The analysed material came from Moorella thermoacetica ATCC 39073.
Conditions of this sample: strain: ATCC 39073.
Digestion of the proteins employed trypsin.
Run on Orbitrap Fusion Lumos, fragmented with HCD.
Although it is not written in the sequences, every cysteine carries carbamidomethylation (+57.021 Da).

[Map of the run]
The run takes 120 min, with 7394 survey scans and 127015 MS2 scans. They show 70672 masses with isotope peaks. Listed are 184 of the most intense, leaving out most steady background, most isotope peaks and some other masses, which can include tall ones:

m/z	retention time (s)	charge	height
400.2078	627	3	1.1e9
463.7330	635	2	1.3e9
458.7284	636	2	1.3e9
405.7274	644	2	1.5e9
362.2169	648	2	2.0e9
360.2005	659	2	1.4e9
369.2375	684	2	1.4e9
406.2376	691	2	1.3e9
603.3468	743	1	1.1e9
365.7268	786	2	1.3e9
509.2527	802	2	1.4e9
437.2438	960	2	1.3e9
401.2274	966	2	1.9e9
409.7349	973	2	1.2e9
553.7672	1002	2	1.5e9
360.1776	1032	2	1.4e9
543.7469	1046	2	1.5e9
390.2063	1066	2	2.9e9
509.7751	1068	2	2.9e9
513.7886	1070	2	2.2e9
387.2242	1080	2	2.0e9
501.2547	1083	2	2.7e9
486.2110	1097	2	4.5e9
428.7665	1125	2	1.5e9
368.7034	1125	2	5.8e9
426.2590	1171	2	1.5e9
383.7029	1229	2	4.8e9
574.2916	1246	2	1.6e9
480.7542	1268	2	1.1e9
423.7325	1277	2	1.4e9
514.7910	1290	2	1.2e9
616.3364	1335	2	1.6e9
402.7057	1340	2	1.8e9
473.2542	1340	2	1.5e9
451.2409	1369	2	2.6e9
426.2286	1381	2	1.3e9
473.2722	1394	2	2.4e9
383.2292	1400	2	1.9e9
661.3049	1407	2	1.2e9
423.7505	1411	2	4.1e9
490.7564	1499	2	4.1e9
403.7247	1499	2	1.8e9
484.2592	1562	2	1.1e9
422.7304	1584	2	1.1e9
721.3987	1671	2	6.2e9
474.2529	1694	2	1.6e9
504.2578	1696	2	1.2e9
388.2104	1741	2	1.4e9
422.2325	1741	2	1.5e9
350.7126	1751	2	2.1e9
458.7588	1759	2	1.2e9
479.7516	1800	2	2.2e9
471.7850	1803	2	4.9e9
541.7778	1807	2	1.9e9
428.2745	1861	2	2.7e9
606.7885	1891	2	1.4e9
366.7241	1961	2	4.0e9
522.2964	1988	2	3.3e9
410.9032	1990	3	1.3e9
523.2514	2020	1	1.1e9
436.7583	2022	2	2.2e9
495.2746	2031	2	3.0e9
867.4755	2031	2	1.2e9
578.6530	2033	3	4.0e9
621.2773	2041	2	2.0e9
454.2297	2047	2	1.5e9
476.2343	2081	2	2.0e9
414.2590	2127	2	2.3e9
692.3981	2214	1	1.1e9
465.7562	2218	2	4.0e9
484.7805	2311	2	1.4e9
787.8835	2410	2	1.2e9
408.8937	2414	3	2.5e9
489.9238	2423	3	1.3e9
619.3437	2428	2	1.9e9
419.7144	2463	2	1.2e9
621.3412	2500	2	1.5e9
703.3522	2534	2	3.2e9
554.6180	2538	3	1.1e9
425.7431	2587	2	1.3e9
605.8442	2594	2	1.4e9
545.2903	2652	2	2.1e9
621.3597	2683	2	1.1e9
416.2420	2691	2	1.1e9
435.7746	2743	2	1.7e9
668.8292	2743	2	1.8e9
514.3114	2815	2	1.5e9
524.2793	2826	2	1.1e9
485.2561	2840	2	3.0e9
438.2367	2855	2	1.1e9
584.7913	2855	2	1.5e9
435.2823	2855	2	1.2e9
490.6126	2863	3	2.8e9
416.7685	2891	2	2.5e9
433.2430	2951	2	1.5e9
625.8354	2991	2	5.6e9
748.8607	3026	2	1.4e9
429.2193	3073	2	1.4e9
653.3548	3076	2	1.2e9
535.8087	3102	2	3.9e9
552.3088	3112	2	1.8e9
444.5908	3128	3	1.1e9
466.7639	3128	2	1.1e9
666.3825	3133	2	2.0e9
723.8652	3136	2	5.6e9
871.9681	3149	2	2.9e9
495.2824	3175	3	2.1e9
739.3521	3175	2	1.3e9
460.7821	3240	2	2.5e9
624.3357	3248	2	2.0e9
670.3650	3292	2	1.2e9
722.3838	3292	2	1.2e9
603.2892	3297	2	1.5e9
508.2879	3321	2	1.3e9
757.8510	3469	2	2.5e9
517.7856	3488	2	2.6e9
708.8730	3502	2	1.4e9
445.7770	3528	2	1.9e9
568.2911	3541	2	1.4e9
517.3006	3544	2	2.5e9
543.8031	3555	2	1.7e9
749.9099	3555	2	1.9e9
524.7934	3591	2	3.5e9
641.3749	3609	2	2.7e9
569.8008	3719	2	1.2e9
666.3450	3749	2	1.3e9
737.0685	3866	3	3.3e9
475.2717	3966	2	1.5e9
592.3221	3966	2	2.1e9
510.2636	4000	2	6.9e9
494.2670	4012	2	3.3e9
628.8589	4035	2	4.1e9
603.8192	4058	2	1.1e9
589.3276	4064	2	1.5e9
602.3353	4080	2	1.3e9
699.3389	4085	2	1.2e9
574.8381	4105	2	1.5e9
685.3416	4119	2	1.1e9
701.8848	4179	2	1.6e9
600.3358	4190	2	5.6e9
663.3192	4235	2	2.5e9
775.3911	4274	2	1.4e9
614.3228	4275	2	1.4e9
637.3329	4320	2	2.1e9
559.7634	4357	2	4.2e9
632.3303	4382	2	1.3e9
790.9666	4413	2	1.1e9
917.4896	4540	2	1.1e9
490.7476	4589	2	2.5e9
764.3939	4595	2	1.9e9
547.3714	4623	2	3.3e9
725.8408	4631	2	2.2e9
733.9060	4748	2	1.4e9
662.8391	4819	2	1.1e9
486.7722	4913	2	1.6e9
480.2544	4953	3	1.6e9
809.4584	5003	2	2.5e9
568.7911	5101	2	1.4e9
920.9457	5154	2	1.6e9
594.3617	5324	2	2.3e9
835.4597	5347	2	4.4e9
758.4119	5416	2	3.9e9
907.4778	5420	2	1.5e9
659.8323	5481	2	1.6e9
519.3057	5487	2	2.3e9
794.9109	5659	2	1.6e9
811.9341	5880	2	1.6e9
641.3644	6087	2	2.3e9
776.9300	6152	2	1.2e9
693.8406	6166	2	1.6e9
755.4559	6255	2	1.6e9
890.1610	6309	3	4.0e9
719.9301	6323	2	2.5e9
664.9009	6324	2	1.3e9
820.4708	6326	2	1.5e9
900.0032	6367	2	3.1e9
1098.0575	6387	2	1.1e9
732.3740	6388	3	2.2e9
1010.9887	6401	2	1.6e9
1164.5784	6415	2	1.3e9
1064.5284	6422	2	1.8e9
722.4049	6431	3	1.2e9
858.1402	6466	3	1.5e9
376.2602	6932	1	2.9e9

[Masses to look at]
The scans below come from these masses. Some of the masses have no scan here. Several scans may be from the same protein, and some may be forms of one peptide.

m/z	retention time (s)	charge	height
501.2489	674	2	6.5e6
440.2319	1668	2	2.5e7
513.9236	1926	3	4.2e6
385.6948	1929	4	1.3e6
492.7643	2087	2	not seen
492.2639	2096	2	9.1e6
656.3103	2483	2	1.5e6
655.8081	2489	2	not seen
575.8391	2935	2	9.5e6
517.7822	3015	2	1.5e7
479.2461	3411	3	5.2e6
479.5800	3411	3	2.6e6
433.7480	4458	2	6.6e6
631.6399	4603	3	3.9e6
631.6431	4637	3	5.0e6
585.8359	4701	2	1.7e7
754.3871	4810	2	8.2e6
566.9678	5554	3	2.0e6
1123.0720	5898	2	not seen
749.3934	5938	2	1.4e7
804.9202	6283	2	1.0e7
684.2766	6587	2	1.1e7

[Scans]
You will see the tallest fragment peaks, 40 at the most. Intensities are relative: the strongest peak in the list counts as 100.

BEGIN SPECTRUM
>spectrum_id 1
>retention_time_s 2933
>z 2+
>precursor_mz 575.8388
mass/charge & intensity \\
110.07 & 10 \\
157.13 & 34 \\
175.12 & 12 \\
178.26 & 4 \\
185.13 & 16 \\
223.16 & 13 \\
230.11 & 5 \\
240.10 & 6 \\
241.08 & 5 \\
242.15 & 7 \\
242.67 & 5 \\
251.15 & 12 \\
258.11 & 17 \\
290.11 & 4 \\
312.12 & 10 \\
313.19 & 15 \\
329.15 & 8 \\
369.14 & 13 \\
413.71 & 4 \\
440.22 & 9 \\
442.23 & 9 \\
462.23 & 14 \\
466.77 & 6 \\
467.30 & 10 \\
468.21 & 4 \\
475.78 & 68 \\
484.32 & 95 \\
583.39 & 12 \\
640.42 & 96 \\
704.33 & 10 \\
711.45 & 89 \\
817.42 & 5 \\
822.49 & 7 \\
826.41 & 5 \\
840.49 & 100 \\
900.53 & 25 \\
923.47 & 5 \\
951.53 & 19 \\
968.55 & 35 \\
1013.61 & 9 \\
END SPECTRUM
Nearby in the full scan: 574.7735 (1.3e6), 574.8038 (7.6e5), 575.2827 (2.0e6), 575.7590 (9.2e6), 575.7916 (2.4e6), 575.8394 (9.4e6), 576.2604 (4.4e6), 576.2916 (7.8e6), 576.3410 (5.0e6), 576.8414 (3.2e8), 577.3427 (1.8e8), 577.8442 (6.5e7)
Fragment matches: imm(H) 110.07; y1 175.12; a2 223.16; b2 251.15; y8 900.53; y9 1013.61
Suggested sequence: HLSLLNIGQR - 0.90
From: Probable chemoreceptor glutamine deamidase CheD (cheD, Q2RKC1)

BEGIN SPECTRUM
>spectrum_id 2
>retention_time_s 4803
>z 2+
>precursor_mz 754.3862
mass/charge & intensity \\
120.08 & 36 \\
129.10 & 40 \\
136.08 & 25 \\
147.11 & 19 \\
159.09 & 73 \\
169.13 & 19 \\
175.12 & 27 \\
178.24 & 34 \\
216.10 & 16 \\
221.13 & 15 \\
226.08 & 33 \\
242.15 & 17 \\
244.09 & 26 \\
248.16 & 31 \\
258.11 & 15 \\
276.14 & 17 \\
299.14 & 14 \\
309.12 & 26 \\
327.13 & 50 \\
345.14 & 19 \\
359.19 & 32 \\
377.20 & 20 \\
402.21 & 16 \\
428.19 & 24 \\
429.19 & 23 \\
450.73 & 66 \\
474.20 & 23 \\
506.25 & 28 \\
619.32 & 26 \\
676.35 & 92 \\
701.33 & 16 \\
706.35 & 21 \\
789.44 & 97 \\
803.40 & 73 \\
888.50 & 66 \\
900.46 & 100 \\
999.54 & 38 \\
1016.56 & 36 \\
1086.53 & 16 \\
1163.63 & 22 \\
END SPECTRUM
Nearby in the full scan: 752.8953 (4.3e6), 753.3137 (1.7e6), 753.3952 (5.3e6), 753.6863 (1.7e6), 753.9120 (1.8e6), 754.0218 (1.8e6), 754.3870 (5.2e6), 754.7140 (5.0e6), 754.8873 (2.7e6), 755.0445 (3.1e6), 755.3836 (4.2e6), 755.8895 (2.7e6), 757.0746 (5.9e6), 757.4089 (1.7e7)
Fragment matches: imm(F) 120.08; y1-18 129.10; y1 147.11; a2 216.10; b2-18 226.08; b2 244.09; y2 248.16; int(FQ) 276.14; b3-18 327.13; b3 345.14; y3-18 359.19; y3 377.20; b4-18 474.20; y4 506.25; y5 619.32; y6 676.35; b6-18 701.33; y7 789.44; y8 888.50; y9-17 999.54; y9 1016.56; y10 1163.63
Suggested sequence: ENTFQVLGLEETK - 0.99
From: Uncharacterized protein (Moth_0641, Q2RKS0)

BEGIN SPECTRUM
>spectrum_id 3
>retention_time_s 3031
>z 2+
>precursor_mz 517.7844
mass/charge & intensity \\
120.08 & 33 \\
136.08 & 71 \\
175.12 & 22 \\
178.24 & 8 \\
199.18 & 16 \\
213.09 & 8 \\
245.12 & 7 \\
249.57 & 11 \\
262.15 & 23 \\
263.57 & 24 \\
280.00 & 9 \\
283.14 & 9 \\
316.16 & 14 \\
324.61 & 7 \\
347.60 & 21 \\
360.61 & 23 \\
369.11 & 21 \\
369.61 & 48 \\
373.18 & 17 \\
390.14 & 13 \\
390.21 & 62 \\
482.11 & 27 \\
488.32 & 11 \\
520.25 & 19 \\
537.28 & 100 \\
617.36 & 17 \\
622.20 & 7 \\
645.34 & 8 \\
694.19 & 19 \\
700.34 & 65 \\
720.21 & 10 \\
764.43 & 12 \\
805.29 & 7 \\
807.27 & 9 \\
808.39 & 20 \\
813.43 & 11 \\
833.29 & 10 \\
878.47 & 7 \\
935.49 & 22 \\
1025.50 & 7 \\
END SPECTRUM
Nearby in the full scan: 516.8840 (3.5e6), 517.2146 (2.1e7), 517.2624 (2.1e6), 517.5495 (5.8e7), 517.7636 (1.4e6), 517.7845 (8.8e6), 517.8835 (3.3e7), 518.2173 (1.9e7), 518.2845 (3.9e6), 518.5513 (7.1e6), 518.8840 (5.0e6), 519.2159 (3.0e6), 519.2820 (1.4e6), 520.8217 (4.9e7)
Fragment matches: imm(F) 120.08; a2 199.18; y8 808.39; b8-18 813.43
Suggested sequence: LLAEDFAAGK - 0.60
From: Uncharacterized protein (Moth_0641, Q2RKS0), if the peptide is right

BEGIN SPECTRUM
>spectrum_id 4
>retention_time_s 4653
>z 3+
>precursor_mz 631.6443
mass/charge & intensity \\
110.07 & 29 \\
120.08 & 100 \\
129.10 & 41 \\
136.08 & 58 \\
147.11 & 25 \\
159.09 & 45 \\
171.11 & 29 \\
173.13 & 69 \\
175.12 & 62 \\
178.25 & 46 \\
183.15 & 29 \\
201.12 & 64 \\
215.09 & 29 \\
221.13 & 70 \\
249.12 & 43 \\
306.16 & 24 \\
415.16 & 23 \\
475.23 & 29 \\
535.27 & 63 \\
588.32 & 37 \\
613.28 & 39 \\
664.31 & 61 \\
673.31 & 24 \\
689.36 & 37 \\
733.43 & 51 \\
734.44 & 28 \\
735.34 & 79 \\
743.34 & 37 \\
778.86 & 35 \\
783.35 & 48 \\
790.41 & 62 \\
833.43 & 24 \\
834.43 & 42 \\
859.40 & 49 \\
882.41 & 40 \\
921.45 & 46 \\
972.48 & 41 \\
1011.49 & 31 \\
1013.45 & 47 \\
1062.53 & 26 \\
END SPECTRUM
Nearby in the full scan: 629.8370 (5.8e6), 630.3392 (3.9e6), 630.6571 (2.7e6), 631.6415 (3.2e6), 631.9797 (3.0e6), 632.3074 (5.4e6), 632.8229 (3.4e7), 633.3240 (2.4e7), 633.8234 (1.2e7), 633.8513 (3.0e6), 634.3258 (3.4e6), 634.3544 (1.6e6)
Fragment matches: imm(H) 110.07; imm(F) 120.08; a2 173.13; y1 175.12; b2 201.12; y4 535.27; y5 664.31; y6 735.34; y7 882.41; b10 1011.49
Suggested sequence: SLIMHLDGSGFAETMQR - 0.90
From: Uncharacterized protein (Moth_0641, Q2RKS0)

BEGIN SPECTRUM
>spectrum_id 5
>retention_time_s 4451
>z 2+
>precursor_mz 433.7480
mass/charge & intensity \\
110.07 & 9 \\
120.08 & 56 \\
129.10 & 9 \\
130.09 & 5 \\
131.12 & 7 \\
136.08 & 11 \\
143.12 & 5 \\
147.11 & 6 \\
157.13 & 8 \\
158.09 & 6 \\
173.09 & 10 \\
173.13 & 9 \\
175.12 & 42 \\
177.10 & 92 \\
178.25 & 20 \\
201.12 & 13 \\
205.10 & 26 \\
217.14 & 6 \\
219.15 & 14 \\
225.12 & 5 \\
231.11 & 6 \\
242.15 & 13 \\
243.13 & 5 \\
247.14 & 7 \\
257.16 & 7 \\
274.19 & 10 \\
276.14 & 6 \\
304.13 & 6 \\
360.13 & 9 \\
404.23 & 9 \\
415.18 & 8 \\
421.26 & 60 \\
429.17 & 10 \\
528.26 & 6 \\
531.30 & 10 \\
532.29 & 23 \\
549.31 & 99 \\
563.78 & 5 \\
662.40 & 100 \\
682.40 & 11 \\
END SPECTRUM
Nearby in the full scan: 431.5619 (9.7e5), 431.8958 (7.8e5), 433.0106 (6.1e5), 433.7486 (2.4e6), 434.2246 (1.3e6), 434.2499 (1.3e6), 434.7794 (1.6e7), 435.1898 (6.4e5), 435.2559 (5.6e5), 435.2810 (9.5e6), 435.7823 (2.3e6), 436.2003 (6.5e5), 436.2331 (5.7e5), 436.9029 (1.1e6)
Fragment matches: imm(F) 120.08; y1-17 158.09; y1 175.12; a2 177.10; b2 205.10; int(FV-28) 219.15; int(LQ) 242.15; int(FV) 247.14; y2-17 257.16; y2 274.19; y3-17 404.23; y3 421.26; y4-18 531.30; y4-17 532.29; y4 549.31; y5 662.40
Suggested sequence: GFLQFVR - 0.99
From: Uncharacterized protein (Moth_0641, Q2RKS0)

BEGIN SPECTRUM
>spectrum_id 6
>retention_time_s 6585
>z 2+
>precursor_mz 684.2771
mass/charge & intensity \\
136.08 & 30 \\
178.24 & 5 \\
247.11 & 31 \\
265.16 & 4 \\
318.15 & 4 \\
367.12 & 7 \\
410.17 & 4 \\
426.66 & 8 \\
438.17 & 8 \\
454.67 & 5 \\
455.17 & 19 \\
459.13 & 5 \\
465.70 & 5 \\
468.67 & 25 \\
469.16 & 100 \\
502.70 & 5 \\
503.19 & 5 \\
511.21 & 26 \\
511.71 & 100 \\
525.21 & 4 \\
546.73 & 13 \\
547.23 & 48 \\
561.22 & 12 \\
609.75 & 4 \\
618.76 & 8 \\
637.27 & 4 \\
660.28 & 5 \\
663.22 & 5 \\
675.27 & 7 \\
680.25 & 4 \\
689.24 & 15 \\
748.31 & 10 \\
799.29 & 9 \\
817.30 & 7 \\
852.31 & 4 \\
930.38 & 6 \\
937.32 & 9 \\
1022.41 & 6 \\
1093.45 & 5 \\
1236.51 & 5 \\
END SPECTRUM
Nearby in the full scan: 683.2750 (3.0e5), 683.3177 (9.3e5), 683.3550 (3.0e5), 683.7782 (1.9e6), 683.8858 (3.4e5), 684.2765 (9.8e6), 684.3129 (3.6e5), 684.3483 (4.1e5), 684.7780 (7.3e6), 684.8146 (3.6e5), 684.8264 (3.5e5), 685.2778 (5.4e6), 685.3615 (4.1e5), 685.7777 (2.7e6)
Fragment matches: none made
Suggested sequence: unidentified

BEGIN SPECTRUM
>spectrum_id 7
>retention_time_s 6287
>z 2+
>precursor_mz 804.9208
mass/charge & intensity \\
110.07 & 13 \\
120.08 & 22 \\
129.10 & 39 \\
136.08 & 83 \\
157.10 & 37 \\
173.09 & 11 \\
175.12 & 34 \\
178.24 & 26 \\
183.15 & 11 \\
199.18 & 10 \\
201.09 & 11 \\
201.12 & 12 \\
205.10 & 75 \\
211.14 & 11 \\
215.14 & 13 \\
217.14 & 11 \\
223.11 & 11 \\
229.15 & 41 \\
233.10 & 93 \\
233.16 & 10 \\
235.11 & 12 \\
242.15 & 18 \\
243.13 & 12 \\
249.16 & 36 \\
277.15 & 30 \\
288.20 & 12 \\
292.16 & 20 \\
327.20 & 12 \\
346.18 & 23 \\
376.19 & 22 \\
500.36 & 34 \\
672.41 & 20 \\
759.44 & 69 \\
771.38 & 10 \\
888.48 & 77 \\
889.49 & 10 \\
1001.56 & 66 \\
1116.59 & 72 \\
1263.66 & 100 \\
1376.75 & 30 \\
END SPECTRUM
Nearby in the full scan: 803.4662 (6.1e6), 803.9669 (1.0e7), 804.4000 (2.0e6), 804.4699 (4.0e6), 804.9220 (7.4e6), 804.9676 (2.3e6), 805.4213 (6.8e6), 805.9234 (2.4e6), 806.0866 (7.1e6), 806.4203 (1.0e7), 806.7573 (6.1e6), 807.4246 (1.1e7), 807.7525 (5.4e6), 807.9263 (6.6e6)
Fragment matches: imm(F) 120.08; y1 175.12; a2 205.10; b2 233.10; y2 288.20; b3 346.18; int(IFD) 376.19; y4 500.36; y6 672.41; y7 759.44; y8 888.48; y9 1001.56; y10 1116.59; y11 1263.66; y12 1376.75
Suggested sequence: TMIFDLESGDVLIR - 0.99
From: Probable chemoreceptor glutamine deamidase CheD (cheD, Q2RKC1)

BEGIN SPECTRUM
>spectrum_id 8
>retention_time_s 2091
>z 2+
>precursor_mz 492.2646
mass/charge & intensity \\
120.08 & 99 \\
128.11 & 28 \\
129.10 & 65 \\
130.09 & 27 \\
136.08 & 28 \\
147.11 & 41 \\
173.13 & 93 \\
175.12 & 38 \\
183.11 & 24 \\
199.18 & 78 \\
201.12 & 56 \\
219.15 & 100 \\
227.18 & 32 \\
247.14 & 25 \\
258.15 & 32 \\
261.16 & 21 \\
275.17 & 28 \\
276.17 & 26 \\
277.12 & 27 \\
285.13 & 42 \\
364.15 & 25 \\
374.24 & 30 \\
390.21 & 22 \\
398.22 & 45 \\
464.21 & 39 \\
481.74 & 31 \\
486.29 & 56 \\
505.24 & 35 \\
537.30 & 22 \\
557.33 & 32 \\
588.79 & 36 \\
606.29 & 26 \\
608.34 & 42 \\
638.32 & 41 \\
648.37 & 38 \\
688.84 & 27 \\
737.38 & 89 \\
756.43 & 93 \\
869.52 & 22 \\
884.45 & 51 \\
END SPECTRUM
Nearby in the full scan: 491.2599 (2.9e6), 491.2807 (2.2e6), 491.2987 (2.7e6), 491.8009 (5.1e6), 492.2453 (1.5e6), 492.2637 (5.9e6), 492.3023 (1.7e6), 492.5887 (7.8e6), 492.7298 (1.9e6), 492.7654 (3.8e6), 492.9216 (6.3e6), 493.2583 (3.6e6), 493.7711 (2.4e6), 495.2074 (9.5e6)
Fragment matches: imm(F) 120.08; y1-18 129.10; y1-17 130.09; imm(Y) 136.08; y1 147.11; a2 219.15; b2 247.14; y2-17 258.15; y2 275.17; int(EAY) 364.15; y3 374.24; y4 537.30; y5 608.34; y6 737.38; y7 884.45
Suggested sequence: VFEAYVQK - 0.99
From: Uncharacterized protein (Moth_0641, Q2RKS0)

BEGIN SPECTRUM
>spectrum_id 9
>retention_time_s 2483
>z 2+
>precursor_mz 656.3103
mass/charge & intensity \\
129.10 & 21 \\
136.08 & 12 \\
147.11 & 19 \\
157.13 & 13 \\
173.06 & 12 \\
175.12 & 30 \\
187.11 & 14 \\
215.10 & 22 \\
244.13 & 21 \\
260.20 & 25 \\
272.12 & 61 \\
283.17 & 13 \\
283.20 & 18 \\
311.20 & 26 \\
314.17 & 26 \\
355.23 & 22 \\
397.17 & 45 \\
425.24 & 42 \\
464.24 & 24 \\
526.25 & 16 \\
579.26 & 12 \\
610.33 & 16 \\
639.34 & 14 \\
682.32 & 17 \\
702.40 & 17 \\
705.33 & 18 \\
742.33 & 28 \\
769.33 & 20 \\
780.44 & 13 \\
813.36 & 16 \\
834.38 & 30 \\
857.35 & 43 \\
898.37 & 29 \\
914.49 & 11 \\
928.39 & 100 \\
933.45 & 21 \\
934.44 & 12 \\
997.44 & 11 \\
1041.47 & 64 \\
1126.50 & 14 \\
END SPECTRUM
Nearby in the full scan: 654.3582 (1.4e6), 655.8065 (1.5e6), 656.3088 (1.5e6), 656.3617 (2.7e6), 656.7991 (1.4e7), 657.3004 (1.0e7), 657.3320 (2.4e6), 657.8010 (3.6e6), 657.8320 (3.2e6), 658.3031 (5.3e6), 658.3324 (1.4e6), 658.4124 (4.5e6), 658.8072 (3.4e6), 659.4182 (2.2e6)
Fragment matches: a2 157.13; y1 175.12; y6 682.32; y7 813.36; y11 1126.50
Suggested sequence: IAGGAQMFTSGDR selected as M+1 - 0.75
From: Probable chemoreceptor glutamine deamidase CheD (cheD, Q2RKC1), if the peptide is right

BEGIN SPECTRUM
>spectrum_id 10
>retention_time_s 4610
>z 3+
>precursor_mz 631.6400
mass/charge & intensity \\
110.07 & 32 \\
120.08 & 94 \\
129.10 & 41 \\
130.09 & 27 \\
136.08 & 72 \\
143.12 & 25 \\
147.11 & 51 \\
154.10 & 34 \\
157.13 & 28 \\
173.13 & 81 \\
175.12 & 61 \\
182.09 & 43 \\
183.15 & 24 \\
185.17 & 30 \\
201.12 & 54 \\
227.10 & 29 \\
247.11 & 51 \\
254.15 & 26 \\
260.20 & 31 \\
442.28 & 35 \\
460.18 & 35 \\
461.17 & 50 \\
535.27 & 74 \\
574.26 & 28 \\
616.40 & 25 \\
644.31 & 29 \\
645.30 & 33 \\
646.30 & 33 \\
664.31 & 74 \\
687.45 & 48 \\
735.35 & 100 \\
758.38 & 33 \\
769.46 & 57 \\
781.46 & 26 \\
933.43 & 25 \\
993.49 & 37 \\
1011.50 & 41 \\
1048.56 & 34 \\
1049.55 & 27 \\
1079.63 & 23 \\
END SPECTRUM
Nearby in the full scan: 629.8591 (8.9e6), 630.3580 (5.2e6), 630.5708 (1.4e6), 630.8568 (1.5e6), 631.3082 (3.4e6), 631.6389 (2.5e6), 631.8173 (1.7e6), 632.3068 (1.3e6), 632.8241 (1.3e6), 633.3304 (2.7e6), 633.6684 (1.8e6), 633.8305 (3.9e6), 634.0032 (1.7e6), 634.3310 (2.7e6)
Same precursor as scan 4. Recurring here: scan 4's b2, b10, y1, y4, y5 and y6.
Fragment matches: imm(H) 110.07; imm(F) 120.08; a2 173.13; y1 175.12; b2 201.12; y4 535.27; y5-18 646.30; y5 664.31; y6 735.35; b10-18 993.49; b10 1011.50
Suggested sequence: SLIMHLDGSGFAETMQR - 0.90
From: Uncharacterized protein (Moth_0641, Q2RKS0)

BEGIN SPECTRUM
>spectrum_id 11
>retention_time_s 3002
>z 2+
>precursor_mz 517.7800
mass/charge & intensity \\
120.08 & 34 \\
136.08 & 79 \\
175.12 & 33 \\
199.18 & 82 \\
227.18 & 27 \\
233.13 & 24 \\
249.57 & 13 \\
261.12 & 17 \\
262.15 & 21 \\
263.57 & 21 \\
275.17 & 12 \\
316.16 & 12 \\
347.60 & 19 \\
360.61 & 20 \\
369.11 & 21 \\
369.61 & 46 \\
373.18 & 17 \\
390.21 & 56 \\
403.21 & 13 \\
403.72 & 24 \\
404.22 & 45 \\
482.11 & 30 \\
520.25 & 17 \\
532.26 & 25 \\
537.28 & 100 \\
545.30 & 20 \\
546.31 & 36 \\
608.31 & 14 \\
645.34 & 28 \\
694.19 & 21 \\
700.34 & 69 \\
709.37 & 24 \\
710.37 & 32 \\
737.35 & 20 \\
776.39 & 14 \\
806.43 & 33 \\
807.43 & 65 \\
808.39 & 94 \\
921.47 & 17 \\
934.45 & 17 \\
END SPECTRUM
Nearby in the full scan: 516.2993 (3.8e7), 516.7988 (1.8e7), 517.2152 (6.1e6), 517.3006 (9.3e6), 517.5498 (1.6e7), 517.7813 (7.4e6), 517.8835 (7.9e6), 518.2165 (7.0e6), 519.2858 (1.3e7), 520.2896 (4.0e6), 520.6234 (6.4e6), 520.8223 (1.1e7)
Fragment matches: imm(F) 120.08; a2 199.18; b2 227.18; y3 275.17; y6 608.31; y7 737.35; y8 808.39; y9 921.47
Suggested sequence: LLAEDFAAGK - 0.99
From: Uncharacterized protein (Moth_0641, Q2RKS0)
Probably mixed in: VGTMIEMPR [z=2] - y1 175.12; y3 403.21; y4 532.26; y5 645.34; y6 776.39; y8 934.45

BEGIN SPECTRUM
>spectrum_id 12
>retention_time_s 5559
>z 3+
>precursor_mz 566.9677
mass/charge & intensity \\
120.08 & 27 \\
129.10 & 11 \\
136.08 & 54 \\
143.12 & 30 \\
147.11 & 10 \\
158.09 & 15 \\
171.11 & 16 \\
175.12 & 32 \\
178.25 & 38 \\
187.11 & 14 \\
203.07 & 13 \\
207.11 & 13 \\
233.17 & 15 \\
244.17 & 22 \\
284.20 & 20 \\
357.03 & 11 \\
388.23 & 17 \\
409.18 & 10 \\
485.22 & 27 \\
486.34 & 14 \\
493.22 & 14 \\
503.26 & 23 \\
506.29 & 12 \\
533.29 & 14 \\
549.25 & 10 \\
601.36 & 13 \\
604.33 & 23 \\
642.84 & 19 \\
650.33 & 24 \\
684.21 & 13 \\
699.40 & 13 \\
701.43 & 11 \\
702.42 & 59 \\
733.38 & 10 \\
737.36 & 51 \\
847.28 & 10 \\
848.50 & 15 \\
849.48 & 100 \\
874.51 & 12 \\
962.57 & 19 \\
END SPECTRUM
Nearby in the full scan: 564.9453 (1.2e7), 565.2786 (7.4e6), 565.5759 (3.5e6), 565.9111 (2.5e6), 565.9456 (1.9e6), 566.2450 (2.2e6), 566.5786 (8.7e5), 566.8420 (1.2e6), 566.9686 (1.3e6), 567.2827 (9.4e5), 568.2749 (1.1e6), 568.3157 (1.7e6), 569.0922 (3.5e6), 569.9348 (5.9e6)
Fragment matches: imm(F) 120.08; y1-18 129.10; y1 147.11; b2 203.07; y2 244.17; y8^2 506.29; y10^2 642.84; y7 874.51
Suggested sequence: SDVISWHLQEIFPK - 0.90
From: Uncharacterized protein (Moth_0641, Q2RKS0)

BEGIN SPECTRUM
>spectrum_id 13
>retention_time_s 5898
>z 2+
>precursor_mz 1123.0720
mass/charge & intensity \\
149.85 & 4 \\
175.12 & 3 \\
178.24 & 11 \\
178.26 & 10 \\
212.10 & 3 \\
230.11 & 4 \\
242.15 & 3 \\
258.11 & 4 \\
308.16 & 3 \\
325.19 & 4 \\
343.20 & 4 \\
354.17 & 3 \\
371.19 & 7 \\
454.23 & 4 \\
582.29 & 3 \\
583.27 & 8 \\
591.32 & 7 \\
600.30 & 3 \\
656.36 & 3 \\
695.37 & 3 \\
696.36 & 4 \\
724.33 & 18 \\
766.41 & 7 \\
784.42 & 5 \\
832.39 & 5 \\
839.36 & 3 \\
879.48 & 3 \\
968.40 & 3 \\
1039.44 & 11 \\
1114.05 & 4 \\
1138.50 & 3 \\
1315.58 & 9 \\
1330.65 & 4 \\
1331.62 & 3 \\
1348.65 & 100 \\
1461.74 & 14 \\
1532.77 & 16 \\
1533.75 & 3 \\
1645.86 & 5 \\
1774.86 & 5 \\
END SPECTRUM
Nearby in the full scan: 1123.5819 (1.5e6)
Fragment matches: y1 175.12; b2-18 212.10; b2 230.11; int(LQ) 242.15; int(QE) 258.11; b3-18 325.19; b3 343.20; int(LQE) 371.19; b4-17 454.23; b5-18 582.29; b5-17 583.27; b5 600.30; b6-18 695.37; b6-17 696.36; y7 724.33; b7-18 766.41; b7 784.42; y8 839.36; b8-18 879.48; y9 968.40; y10 1039.44; y11 1138.50; y13-18 1330.65; y13-17 1331.62; y13 1348.65; y14 1461.74; y15 1532.77; y16 1645.86
Suggested sequence: QTLQELAIPLVAEDTGGNYGR - 0.90
From: Probable chemoreceptor glutamine deamidase CheD (cheD, Q2RKC1)

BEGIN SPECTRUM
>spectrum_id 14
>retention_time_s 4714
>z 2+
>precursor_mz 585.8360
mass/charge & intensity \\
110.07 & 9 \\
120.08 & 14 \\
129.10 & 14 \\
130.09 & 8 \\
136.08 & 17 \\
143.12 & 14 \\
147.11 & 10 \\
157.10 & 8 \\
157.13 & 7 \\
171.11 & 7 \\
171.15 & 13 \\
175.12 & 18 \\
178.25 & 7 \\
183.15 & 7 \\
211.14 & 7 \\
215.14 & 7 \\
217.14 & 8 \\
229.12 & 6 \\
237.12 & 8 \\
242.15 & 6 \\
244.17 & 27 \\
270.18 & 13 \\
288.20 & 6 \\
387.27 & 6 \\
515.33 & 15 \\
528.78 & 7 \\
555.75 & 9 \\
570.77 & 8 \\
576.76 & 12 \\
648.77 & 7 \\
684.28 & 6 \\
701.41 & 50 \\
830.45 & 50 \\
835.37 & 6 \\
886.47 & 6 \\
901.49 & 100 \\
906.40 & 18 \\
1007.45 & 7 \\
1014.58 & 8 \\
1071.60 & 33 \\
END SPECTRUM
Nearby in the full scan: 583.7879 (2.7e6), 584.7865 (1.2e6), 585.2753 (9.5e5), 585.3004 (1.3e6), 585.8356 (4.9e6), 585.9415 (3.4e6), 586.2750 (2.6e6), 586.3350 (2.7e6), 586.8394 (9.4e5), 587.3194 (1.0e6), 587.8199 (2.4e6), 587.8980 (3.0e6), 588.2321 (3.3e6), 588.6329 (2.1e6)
Fragment matches: a2 129.10; int(GI-28) 143.12; b2 157.10; int(GI) 171.11; y1 175.12; int(GIA) 242.15; b3 270.18; y2 288.20; y3 387.27; y4 515.33; y5 701.41; y6 830.45; y7 901.49; y8 1014.58; y9 1071.60
Suggested sequence: VGIAEWQVLR - 0.99
From: Probable chemoreceptor glutamine deamidase CheD (cheD, Q2RKC1)

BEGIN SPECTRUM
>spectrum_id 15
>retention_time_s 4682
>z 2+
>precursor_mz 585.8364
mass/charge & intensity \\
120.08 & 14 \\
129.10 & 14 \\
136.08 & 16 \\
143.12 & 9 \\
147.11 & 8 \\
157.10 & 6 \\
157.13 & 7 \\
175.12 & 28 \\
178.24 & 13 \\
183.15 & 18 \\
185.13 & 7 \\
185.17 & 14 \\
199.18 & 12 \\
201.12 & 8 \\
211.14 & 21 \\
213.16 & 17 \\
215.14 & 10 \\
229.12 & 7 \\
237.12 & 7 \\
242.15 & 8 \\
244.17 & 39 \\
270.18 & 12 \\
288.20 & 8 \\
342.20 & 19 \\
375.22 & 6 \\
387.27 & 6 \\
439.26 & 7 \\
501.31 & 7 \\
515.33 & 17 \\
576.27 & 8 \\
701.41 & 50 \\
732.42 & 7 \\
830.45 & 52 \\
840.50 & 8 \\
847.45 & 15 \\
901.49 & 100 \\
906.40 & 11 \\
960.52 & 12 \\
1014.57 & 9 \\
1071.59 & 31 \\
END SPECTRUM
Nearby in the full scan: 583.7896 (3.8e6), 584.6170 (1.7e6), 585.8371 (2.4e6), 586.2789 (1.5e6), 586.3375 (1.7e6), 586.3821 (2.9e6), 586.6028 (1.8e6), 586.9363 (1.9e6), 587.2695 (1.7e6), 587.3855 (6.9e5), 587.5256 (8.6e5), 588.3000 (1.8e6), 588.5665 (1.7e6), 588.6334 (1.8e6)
Same precursor as scan 14. Recurring here: scan 14's y2, y3, y4, y5, y6, y7, y8 and y9.
Fragment matches: a2 129.10; b2 157.10; int(IA-28) 157.13; y1 175.12; int(IA) 185.13; int(VL-28) 185.17; int(VL) 213.16; int(GIA) 242.15; b3 270.18; y2 288.20; y3 387.27; y4 515.33; y5 701.41; y6 830.45; y7 901.49; y8 1014.57; y9 1071.59
Suggested sequence: VGIAEWQVLR - 0.99
From: Probable chemoreceptor glutamine deamidase CheD (cheD, Q2RKC1)

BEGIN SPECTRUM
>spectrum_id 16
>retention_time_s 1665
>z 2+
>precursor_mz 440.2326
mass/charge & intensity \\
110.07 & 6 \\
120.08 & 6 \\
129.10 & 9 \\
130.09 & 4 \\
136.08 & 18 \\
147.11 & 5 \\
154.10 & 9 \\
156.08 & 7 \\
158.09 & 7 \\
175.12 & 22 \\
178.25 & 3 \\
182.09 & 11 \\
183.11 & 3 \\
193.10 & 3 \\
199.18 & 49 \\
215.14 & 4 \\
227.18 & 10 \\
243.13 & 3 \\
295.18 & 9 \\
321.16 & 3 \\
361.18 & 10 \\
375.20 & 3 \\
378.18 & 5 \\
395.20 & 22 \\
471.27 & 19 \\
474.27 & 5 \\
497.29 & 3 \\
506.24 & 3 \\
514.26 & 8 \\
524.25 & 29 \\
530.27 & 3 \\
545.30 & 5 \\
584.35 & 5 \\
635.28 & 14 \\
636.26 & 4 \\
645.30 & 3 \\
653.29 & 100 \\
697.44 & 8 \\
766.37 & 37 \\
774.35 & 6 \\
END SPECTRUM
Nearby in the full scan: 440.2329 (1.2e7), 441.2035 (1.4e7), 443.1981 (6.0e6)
Fragment matches: imm(Y) 136.08; y1-17 158.09; y1 175.12; a2 199.18; int(LE-28) 215.14; b2 227.18; int(LE) 243.13; y2-17 321.16; y3-17 378.18; y3 395.20; y4-18 506.24; y4 524.25; y5-18 635.28; y5-17 636.26; y5 653.29; y6 766.37
Suggested sequence: LLEEGYR - 0.99
From: Uncharacterized protein (Moth_0641, Q2RKS0)

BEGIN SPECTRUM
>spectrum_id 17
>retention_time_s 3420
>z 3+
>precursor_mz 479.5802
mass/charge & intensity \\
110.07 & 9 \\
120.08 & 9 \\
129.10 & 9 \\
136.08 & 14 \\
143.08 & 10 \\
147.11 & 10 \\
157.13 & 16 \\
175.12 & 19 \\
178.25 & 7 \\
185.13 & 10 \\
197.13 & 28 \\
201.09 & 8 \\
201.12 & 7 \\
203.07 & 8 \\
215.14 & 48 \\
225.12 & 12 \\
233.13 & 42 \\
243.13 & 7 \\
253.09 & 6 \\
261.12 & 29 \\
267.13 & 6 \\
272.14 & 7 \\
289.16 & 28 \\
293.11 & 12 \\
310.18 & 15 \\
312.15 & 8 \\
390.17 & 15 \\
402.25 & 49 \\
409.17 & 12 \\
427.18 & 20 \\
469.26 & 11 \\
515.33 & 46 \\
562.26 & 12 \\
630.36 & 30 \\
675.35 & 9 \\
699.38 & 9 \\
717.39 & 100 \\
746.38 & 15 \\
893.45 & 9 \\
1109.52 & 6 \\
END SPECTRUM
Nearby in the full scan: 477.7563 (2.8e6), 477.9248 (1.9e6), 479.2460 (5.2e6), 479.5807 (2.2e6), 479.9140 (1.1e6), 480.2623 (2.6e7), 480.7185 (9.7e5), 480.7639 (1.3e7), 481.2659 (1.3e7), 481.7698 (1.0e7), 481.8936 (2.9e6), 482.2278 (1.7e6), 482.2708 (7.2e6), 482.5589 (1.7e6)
Fragment matches: imm(H) 110.07; imm(F) 120.08; y1-18 129.10; imm(Y) 136.08; b2 143.08; y1 147.11; y2 310.18; y4 562.26; y5 675.35; y6 746.38; y7 893.45; y9 1109.52
Suggested sequence: AALADTFALHDYK selected as M+1 - 0.99
From: Uncharacterized protein (Moth_0641, Q2RKS0)

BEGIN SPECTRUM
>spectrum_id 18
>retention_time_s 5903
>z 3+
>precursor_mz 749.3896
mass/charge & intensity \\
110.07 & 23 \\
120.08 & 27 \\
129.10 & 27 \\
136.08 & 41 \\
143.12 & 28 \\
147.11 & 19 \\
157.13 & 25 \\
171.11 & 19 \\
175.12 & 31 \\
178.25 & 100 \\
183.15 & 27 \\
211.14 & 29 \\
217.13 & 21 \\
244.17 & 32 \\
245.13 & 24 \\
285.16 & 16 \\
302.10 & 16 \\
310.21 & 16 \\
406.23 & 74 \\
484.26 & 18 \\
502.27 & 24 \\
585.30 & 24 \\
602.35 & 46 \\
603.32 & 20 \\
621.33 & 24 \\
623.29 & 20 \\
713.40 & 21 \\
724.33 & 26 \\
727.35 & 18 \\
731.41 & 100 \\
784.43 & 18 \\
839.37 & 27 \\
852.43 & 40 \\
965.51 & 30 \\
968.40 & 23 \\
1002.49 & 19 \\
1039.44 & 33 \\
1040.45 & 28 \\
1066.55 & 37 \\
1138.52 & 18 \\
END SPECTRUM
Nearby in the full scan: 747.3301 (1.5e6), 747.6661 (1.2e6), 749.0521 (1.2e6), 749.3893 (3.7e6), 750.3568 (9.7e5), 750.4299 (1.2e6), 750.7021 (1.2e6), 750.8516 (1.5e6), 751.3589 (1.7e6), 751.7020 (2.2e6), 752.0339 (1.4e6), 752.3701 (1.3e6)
Fragment matches: imm(Y) 136.08; y1 175.12; y6 623.29; y7 724.33; b7 784.43; y8 839.37; y9 968.40; y10 1039.44; y11 1138.52
Suggested sequence: QTLQELAIPLVAEDTGGNYGR selected as M+1 - 0.90
From: Probable chemoreceptor glutamine deamidase CheD (cheD, Q2RKC1)

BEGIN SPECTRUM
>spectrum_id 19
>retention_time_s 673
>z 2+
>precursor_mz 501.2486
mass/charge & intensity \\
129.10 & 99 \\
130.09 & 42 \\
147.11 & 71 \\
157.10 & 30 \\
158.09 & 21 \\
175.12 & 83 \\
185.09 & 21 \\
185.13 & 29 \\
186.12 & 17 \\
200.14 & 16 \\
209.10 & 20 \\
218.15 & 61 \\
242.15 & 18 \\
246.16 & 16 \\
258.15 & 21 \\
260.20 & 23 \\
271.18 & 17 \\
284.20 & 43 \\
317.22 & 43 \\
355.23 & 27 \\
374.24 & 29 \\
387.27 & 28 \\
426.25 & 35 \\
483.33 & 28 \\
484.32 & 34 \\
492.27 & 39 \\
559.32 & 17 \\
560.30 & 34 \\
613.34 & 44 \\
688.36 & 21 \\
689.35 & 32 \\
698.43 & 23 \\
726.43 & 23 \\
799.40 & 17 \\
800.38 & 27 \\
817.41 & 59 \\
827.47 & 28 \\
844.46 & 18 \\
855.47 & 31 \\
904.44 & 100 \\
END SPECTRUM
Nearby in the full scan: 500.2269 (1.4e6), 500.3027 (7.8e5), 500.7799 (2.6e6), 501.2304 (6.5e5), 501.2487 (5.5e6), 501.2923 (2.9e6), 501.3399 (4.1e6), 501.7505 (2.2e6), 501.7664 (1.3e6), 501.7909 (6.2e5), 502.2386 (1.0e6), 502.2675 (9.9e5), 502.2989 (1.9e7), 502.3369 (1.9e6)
Fragment matches: y1-18 129.10; y1-17 130.09; y1 147.11; a2 157.10; b2 185.09; y2 260.20; y3 317.22; y4 374.24; y6 560.30; y7 689.35; y8-18 799.40; y8-17 800.38; y8 817.41; y9 904.44
Suggested sequence: PSQEGEGGIK - 0.99
From: Uncharacterized protein (Moth_0641, Q2RKS0)

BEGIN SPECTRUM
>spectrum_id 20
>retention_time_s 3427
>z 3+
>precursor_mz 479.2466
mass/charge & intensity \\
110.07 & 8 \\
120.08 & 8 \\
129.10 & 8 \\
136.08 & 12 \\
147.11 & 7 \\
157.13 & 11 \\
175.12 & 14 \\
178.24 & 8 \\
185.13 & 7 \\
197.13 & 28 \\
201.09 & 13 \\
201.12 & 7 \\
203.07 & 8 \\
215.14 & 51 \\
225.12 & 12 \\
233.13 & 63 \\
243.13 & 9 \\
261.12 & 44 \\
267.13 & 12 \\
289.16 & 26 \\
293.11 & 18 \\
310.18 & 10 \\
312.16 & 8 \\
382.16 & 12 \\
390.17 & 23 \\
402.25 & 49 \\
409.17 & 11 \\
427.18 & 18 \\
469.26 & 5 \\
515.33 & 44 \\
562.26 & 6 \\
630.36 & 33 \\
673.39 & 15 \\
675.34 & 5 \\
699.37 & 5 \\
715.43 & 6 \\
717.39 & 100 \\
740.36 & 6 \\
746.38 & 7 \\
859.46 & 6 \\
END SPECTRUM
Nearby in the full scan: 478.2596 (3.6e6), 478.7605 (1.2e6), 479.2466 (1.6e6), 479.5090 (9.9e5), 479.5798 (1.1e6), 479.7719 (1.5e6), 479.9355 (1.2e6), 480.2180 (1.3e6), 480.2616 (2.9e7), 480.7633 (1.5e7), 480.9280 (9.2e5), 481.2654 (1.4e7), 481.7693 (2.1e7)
Fragment matches: imm(H) 110.07; imm(F) 120.08; y1-18 129.10; imm(Y) 136.08; y1 147.11; y2 310.18; y4 562.26; y5 675.34; y6 746.38
Suggested sequence: AALADTFALHDYK - 0.90
From: Uncharacterized protein (Moth_0641, Q2RKS0)

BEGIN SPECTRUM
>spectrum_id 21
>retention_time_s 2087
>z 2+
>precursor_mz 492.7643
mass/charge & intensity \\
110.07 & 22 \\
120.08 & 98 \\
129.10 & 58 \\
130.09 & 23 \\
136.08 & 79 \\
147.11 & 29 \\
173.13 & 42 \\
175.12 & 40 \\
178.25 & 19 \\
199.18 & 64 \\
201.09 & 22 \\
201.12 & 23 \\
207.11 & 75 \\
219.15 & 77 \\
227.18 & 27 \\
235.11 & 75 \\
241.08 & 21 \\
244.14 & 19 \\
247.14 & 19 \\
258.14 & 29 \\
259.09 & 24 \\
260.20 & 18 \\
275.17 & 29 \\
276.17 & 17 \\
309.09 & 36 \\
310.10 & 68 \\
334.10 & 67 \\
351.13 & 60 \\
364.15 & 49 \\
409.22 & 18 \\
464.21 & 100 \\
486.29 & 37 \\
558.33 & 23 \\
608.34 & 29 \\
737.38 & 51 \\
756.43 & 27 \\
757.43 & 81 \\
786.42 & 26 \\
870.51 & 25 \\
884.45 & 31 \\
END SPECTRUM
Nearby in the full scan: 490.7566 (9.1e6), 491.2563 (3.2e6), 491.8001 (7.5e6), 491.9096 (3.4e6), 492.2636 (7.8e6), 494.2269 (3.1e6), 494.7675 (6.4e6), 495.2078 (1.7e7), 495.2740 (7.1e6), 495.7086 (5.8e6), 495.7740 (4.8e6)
Fragment matches: imm(F) 120.08; y1-18 129.10; y1-17 130.09; imm(Y) 136.08; y1 147.11; a2 219.15; b2 247.14; y2-17 258.14; y2 275.17; int(EAY) 364.15; y5 608.34; y6 737.38; y7 884.45
Suggested sequence: VFEAYVQK selected as M+1 - 0.99
From: Uncharacterized protein (Moth_0641, Q2RKS0)

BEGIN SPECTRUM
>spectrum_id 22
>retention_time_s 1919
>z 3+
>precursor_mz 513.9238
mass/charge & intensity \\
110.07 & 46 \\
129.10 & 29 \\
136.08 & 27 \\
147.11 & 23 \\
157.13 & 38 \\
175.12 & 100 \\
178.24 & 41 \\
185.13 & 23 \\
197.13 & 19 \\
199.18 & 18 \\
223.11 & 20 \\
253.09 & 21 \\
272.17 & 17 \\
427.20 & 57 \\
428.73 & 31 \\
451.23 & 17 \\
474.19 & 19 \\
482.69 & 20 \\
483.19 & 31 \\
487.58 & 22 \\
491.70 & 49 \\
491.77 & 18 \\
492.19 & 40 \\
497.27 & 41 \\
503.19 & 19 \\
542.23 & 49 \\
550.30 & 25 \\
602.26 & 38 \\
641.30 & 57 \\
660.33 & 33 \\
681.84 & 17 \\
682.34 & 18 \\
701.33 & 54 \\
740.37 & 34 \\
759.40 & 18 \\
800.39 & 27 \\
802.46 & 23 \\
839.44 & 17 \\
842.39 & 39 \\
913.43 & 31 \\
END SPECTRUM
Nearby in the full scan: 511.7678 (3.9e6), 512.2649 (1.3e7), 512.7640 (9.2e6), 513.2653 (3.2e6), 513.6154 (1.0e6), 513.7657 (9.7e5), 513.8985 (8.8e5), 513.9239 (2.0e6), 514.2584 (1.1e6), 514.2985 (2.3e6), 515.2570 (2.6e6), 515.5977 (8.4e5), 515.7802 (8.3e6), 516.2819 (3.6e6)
Fragment matches: imm(H) 110.07; imm(Y) 136.08; y1 175.12; a2 223.11; int(HD) 253.09; y3 427.20; int(HDVV) 451.23; b4 503.19; y4 542.23; b5 602.26; y5 641.30; b6 701.33; y6 740.37; b7 800.39; y7 839.44
Suggested sequence: SYHDVVVVVDHDR - 0.99
From: Uncharacterized protein (Moth_0641, Q2RKS0)

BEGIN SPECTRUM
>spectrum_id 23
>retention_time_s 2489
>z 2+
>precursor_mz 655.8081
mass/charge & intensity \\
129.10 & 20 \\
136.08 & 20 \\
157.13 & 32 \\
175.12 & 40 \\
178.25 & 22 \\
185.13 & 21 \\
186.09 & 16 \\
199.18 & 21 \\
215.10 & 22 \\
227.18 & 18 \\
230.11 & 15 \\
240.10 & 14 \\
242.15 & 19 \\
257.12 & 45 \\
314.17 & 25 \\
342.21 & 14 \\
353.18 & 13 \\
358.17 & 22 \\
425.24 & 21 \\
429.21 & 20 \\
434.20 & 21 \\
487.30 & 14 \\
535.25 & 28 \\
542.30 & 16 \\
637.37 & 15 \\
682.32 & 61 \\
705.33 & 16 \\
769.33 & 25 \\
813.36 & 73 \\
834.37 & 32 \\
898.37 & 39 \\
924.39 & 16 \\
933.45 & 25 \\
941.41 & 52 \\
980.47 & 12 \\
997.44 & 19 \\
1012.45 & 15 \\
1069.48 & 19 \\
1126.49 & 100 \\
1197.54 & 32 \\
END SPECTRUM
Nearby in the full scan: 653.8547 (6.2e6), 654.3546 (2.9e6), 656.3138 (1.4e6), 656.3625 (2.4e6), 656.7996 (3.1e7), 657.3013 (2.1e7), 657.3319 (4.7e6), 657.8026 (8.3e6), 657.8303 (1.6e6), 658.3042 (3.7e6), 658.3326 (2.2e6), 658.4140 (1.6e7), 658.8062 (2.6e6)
Fragment matches: a2 157.13; y1 175.12; b2 185.13; int(AGG) 186.09; b3 242.15; int(GAQ) 257.12; y4 434.20; y5 535.25; y6 682.32; y7 813.36; y8-17 924.39; y8 941.41; y9 1012.45; y10 1069.48; y11 1126.49; y12 1197.54
Suggested sequence: IAGGAQMFTSGDR - 0.90
From: Probable chemoreceptor glutamine deamidase CheD (cheD, Q2RKC1)

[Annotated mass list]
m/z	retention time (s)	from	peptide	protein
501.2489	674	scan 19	PSQEGEGGIK	Uncharacterized protein (Q2RKS0)
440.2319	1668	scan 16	LLEEGYR	Uncharacterized protein (Q2RKS0)
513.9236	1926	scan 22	SYHDVVVVVDHDR	Uncharacterized protein (Q2RKS0)
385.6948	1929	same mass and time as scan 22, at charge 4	SYHDVVVVVDHDR	Uncharacterized protein (Q2RKS0)
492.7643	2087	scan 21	VFEAYVQK selected as M+1	Uncharacterized protein (Q2RKS0)
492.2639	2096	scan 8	VFEAYVQK	Uncharacterized protein (Q2RKS0)
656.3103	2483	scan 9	IAGGAQMFTSGDR selected as M+1 (uncertain)	cheD, if the peptide is right
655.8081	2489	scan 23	IAGGAQMFTSGDR	cheD
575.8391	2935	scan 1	HLSLLNIGQR	cheD
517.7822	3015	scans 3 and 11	LLAEDFAAGK	Uncharacterized protein (Q2RKS0)
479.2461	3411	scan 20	AALADTFALHDYK	Uncharacterized protein (Q2RKS0)
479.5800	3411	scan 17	AALADTFALHDYK selected as M+1	Uncharacterized protein (Q2RKS0)
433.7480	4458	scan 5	GFLQFVR	Uncharacterized protein (Q2RKS0)
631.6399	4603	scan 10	SLIMHLDGSGFAETMQR	Uncharacterized protein (Q2RKS0)
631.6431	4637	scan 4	SLIMHLDGSGFAETMQR	Uncharacterized protein (Q2RKS0)
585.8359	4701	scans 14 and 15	VGIAEWQVLR	cheD
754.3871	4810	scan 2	ENTFQVLGLEETK	Uncharacterized protein (Q2RKS0)
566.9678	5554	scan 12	SDVISWHLQEIFPK	Uncharacterized protein (Q2RKS0)
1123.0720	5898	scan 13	QTLQELAIPLVAEDTGGNYGR	cheD
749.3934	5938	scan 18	QTLQELAIPLVAEDTGGNYGR selected as M+1	cheD
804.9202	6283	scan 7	TMIFDLESGDVLIR	cheD
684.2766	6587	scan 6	unlabelled	-

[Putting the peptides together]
- Scans 1, 7, 13, 14, 15, 18 and 23: 5 peptides of Probable chemoreceptor glutamine deamidase CheD (cheD, Q2RKC1). These scans cover residues 12-21, 95-117 and 124-158 of its 167 residues. Scan 9 may belong here too.
- Scans 2, 4, 5, 8, 10, 11, 12, 16, 17, 19, 20, 21 and 22: 10 peptides of Uncharacterized protein (Moth_0641, Q2RKS0). These scans cover residues 17-29, 38-50, 86-99, 116-136, 159-168, 326-332, 390-413 and 451-460 of its 512 residues. Scan 3 may belong here too.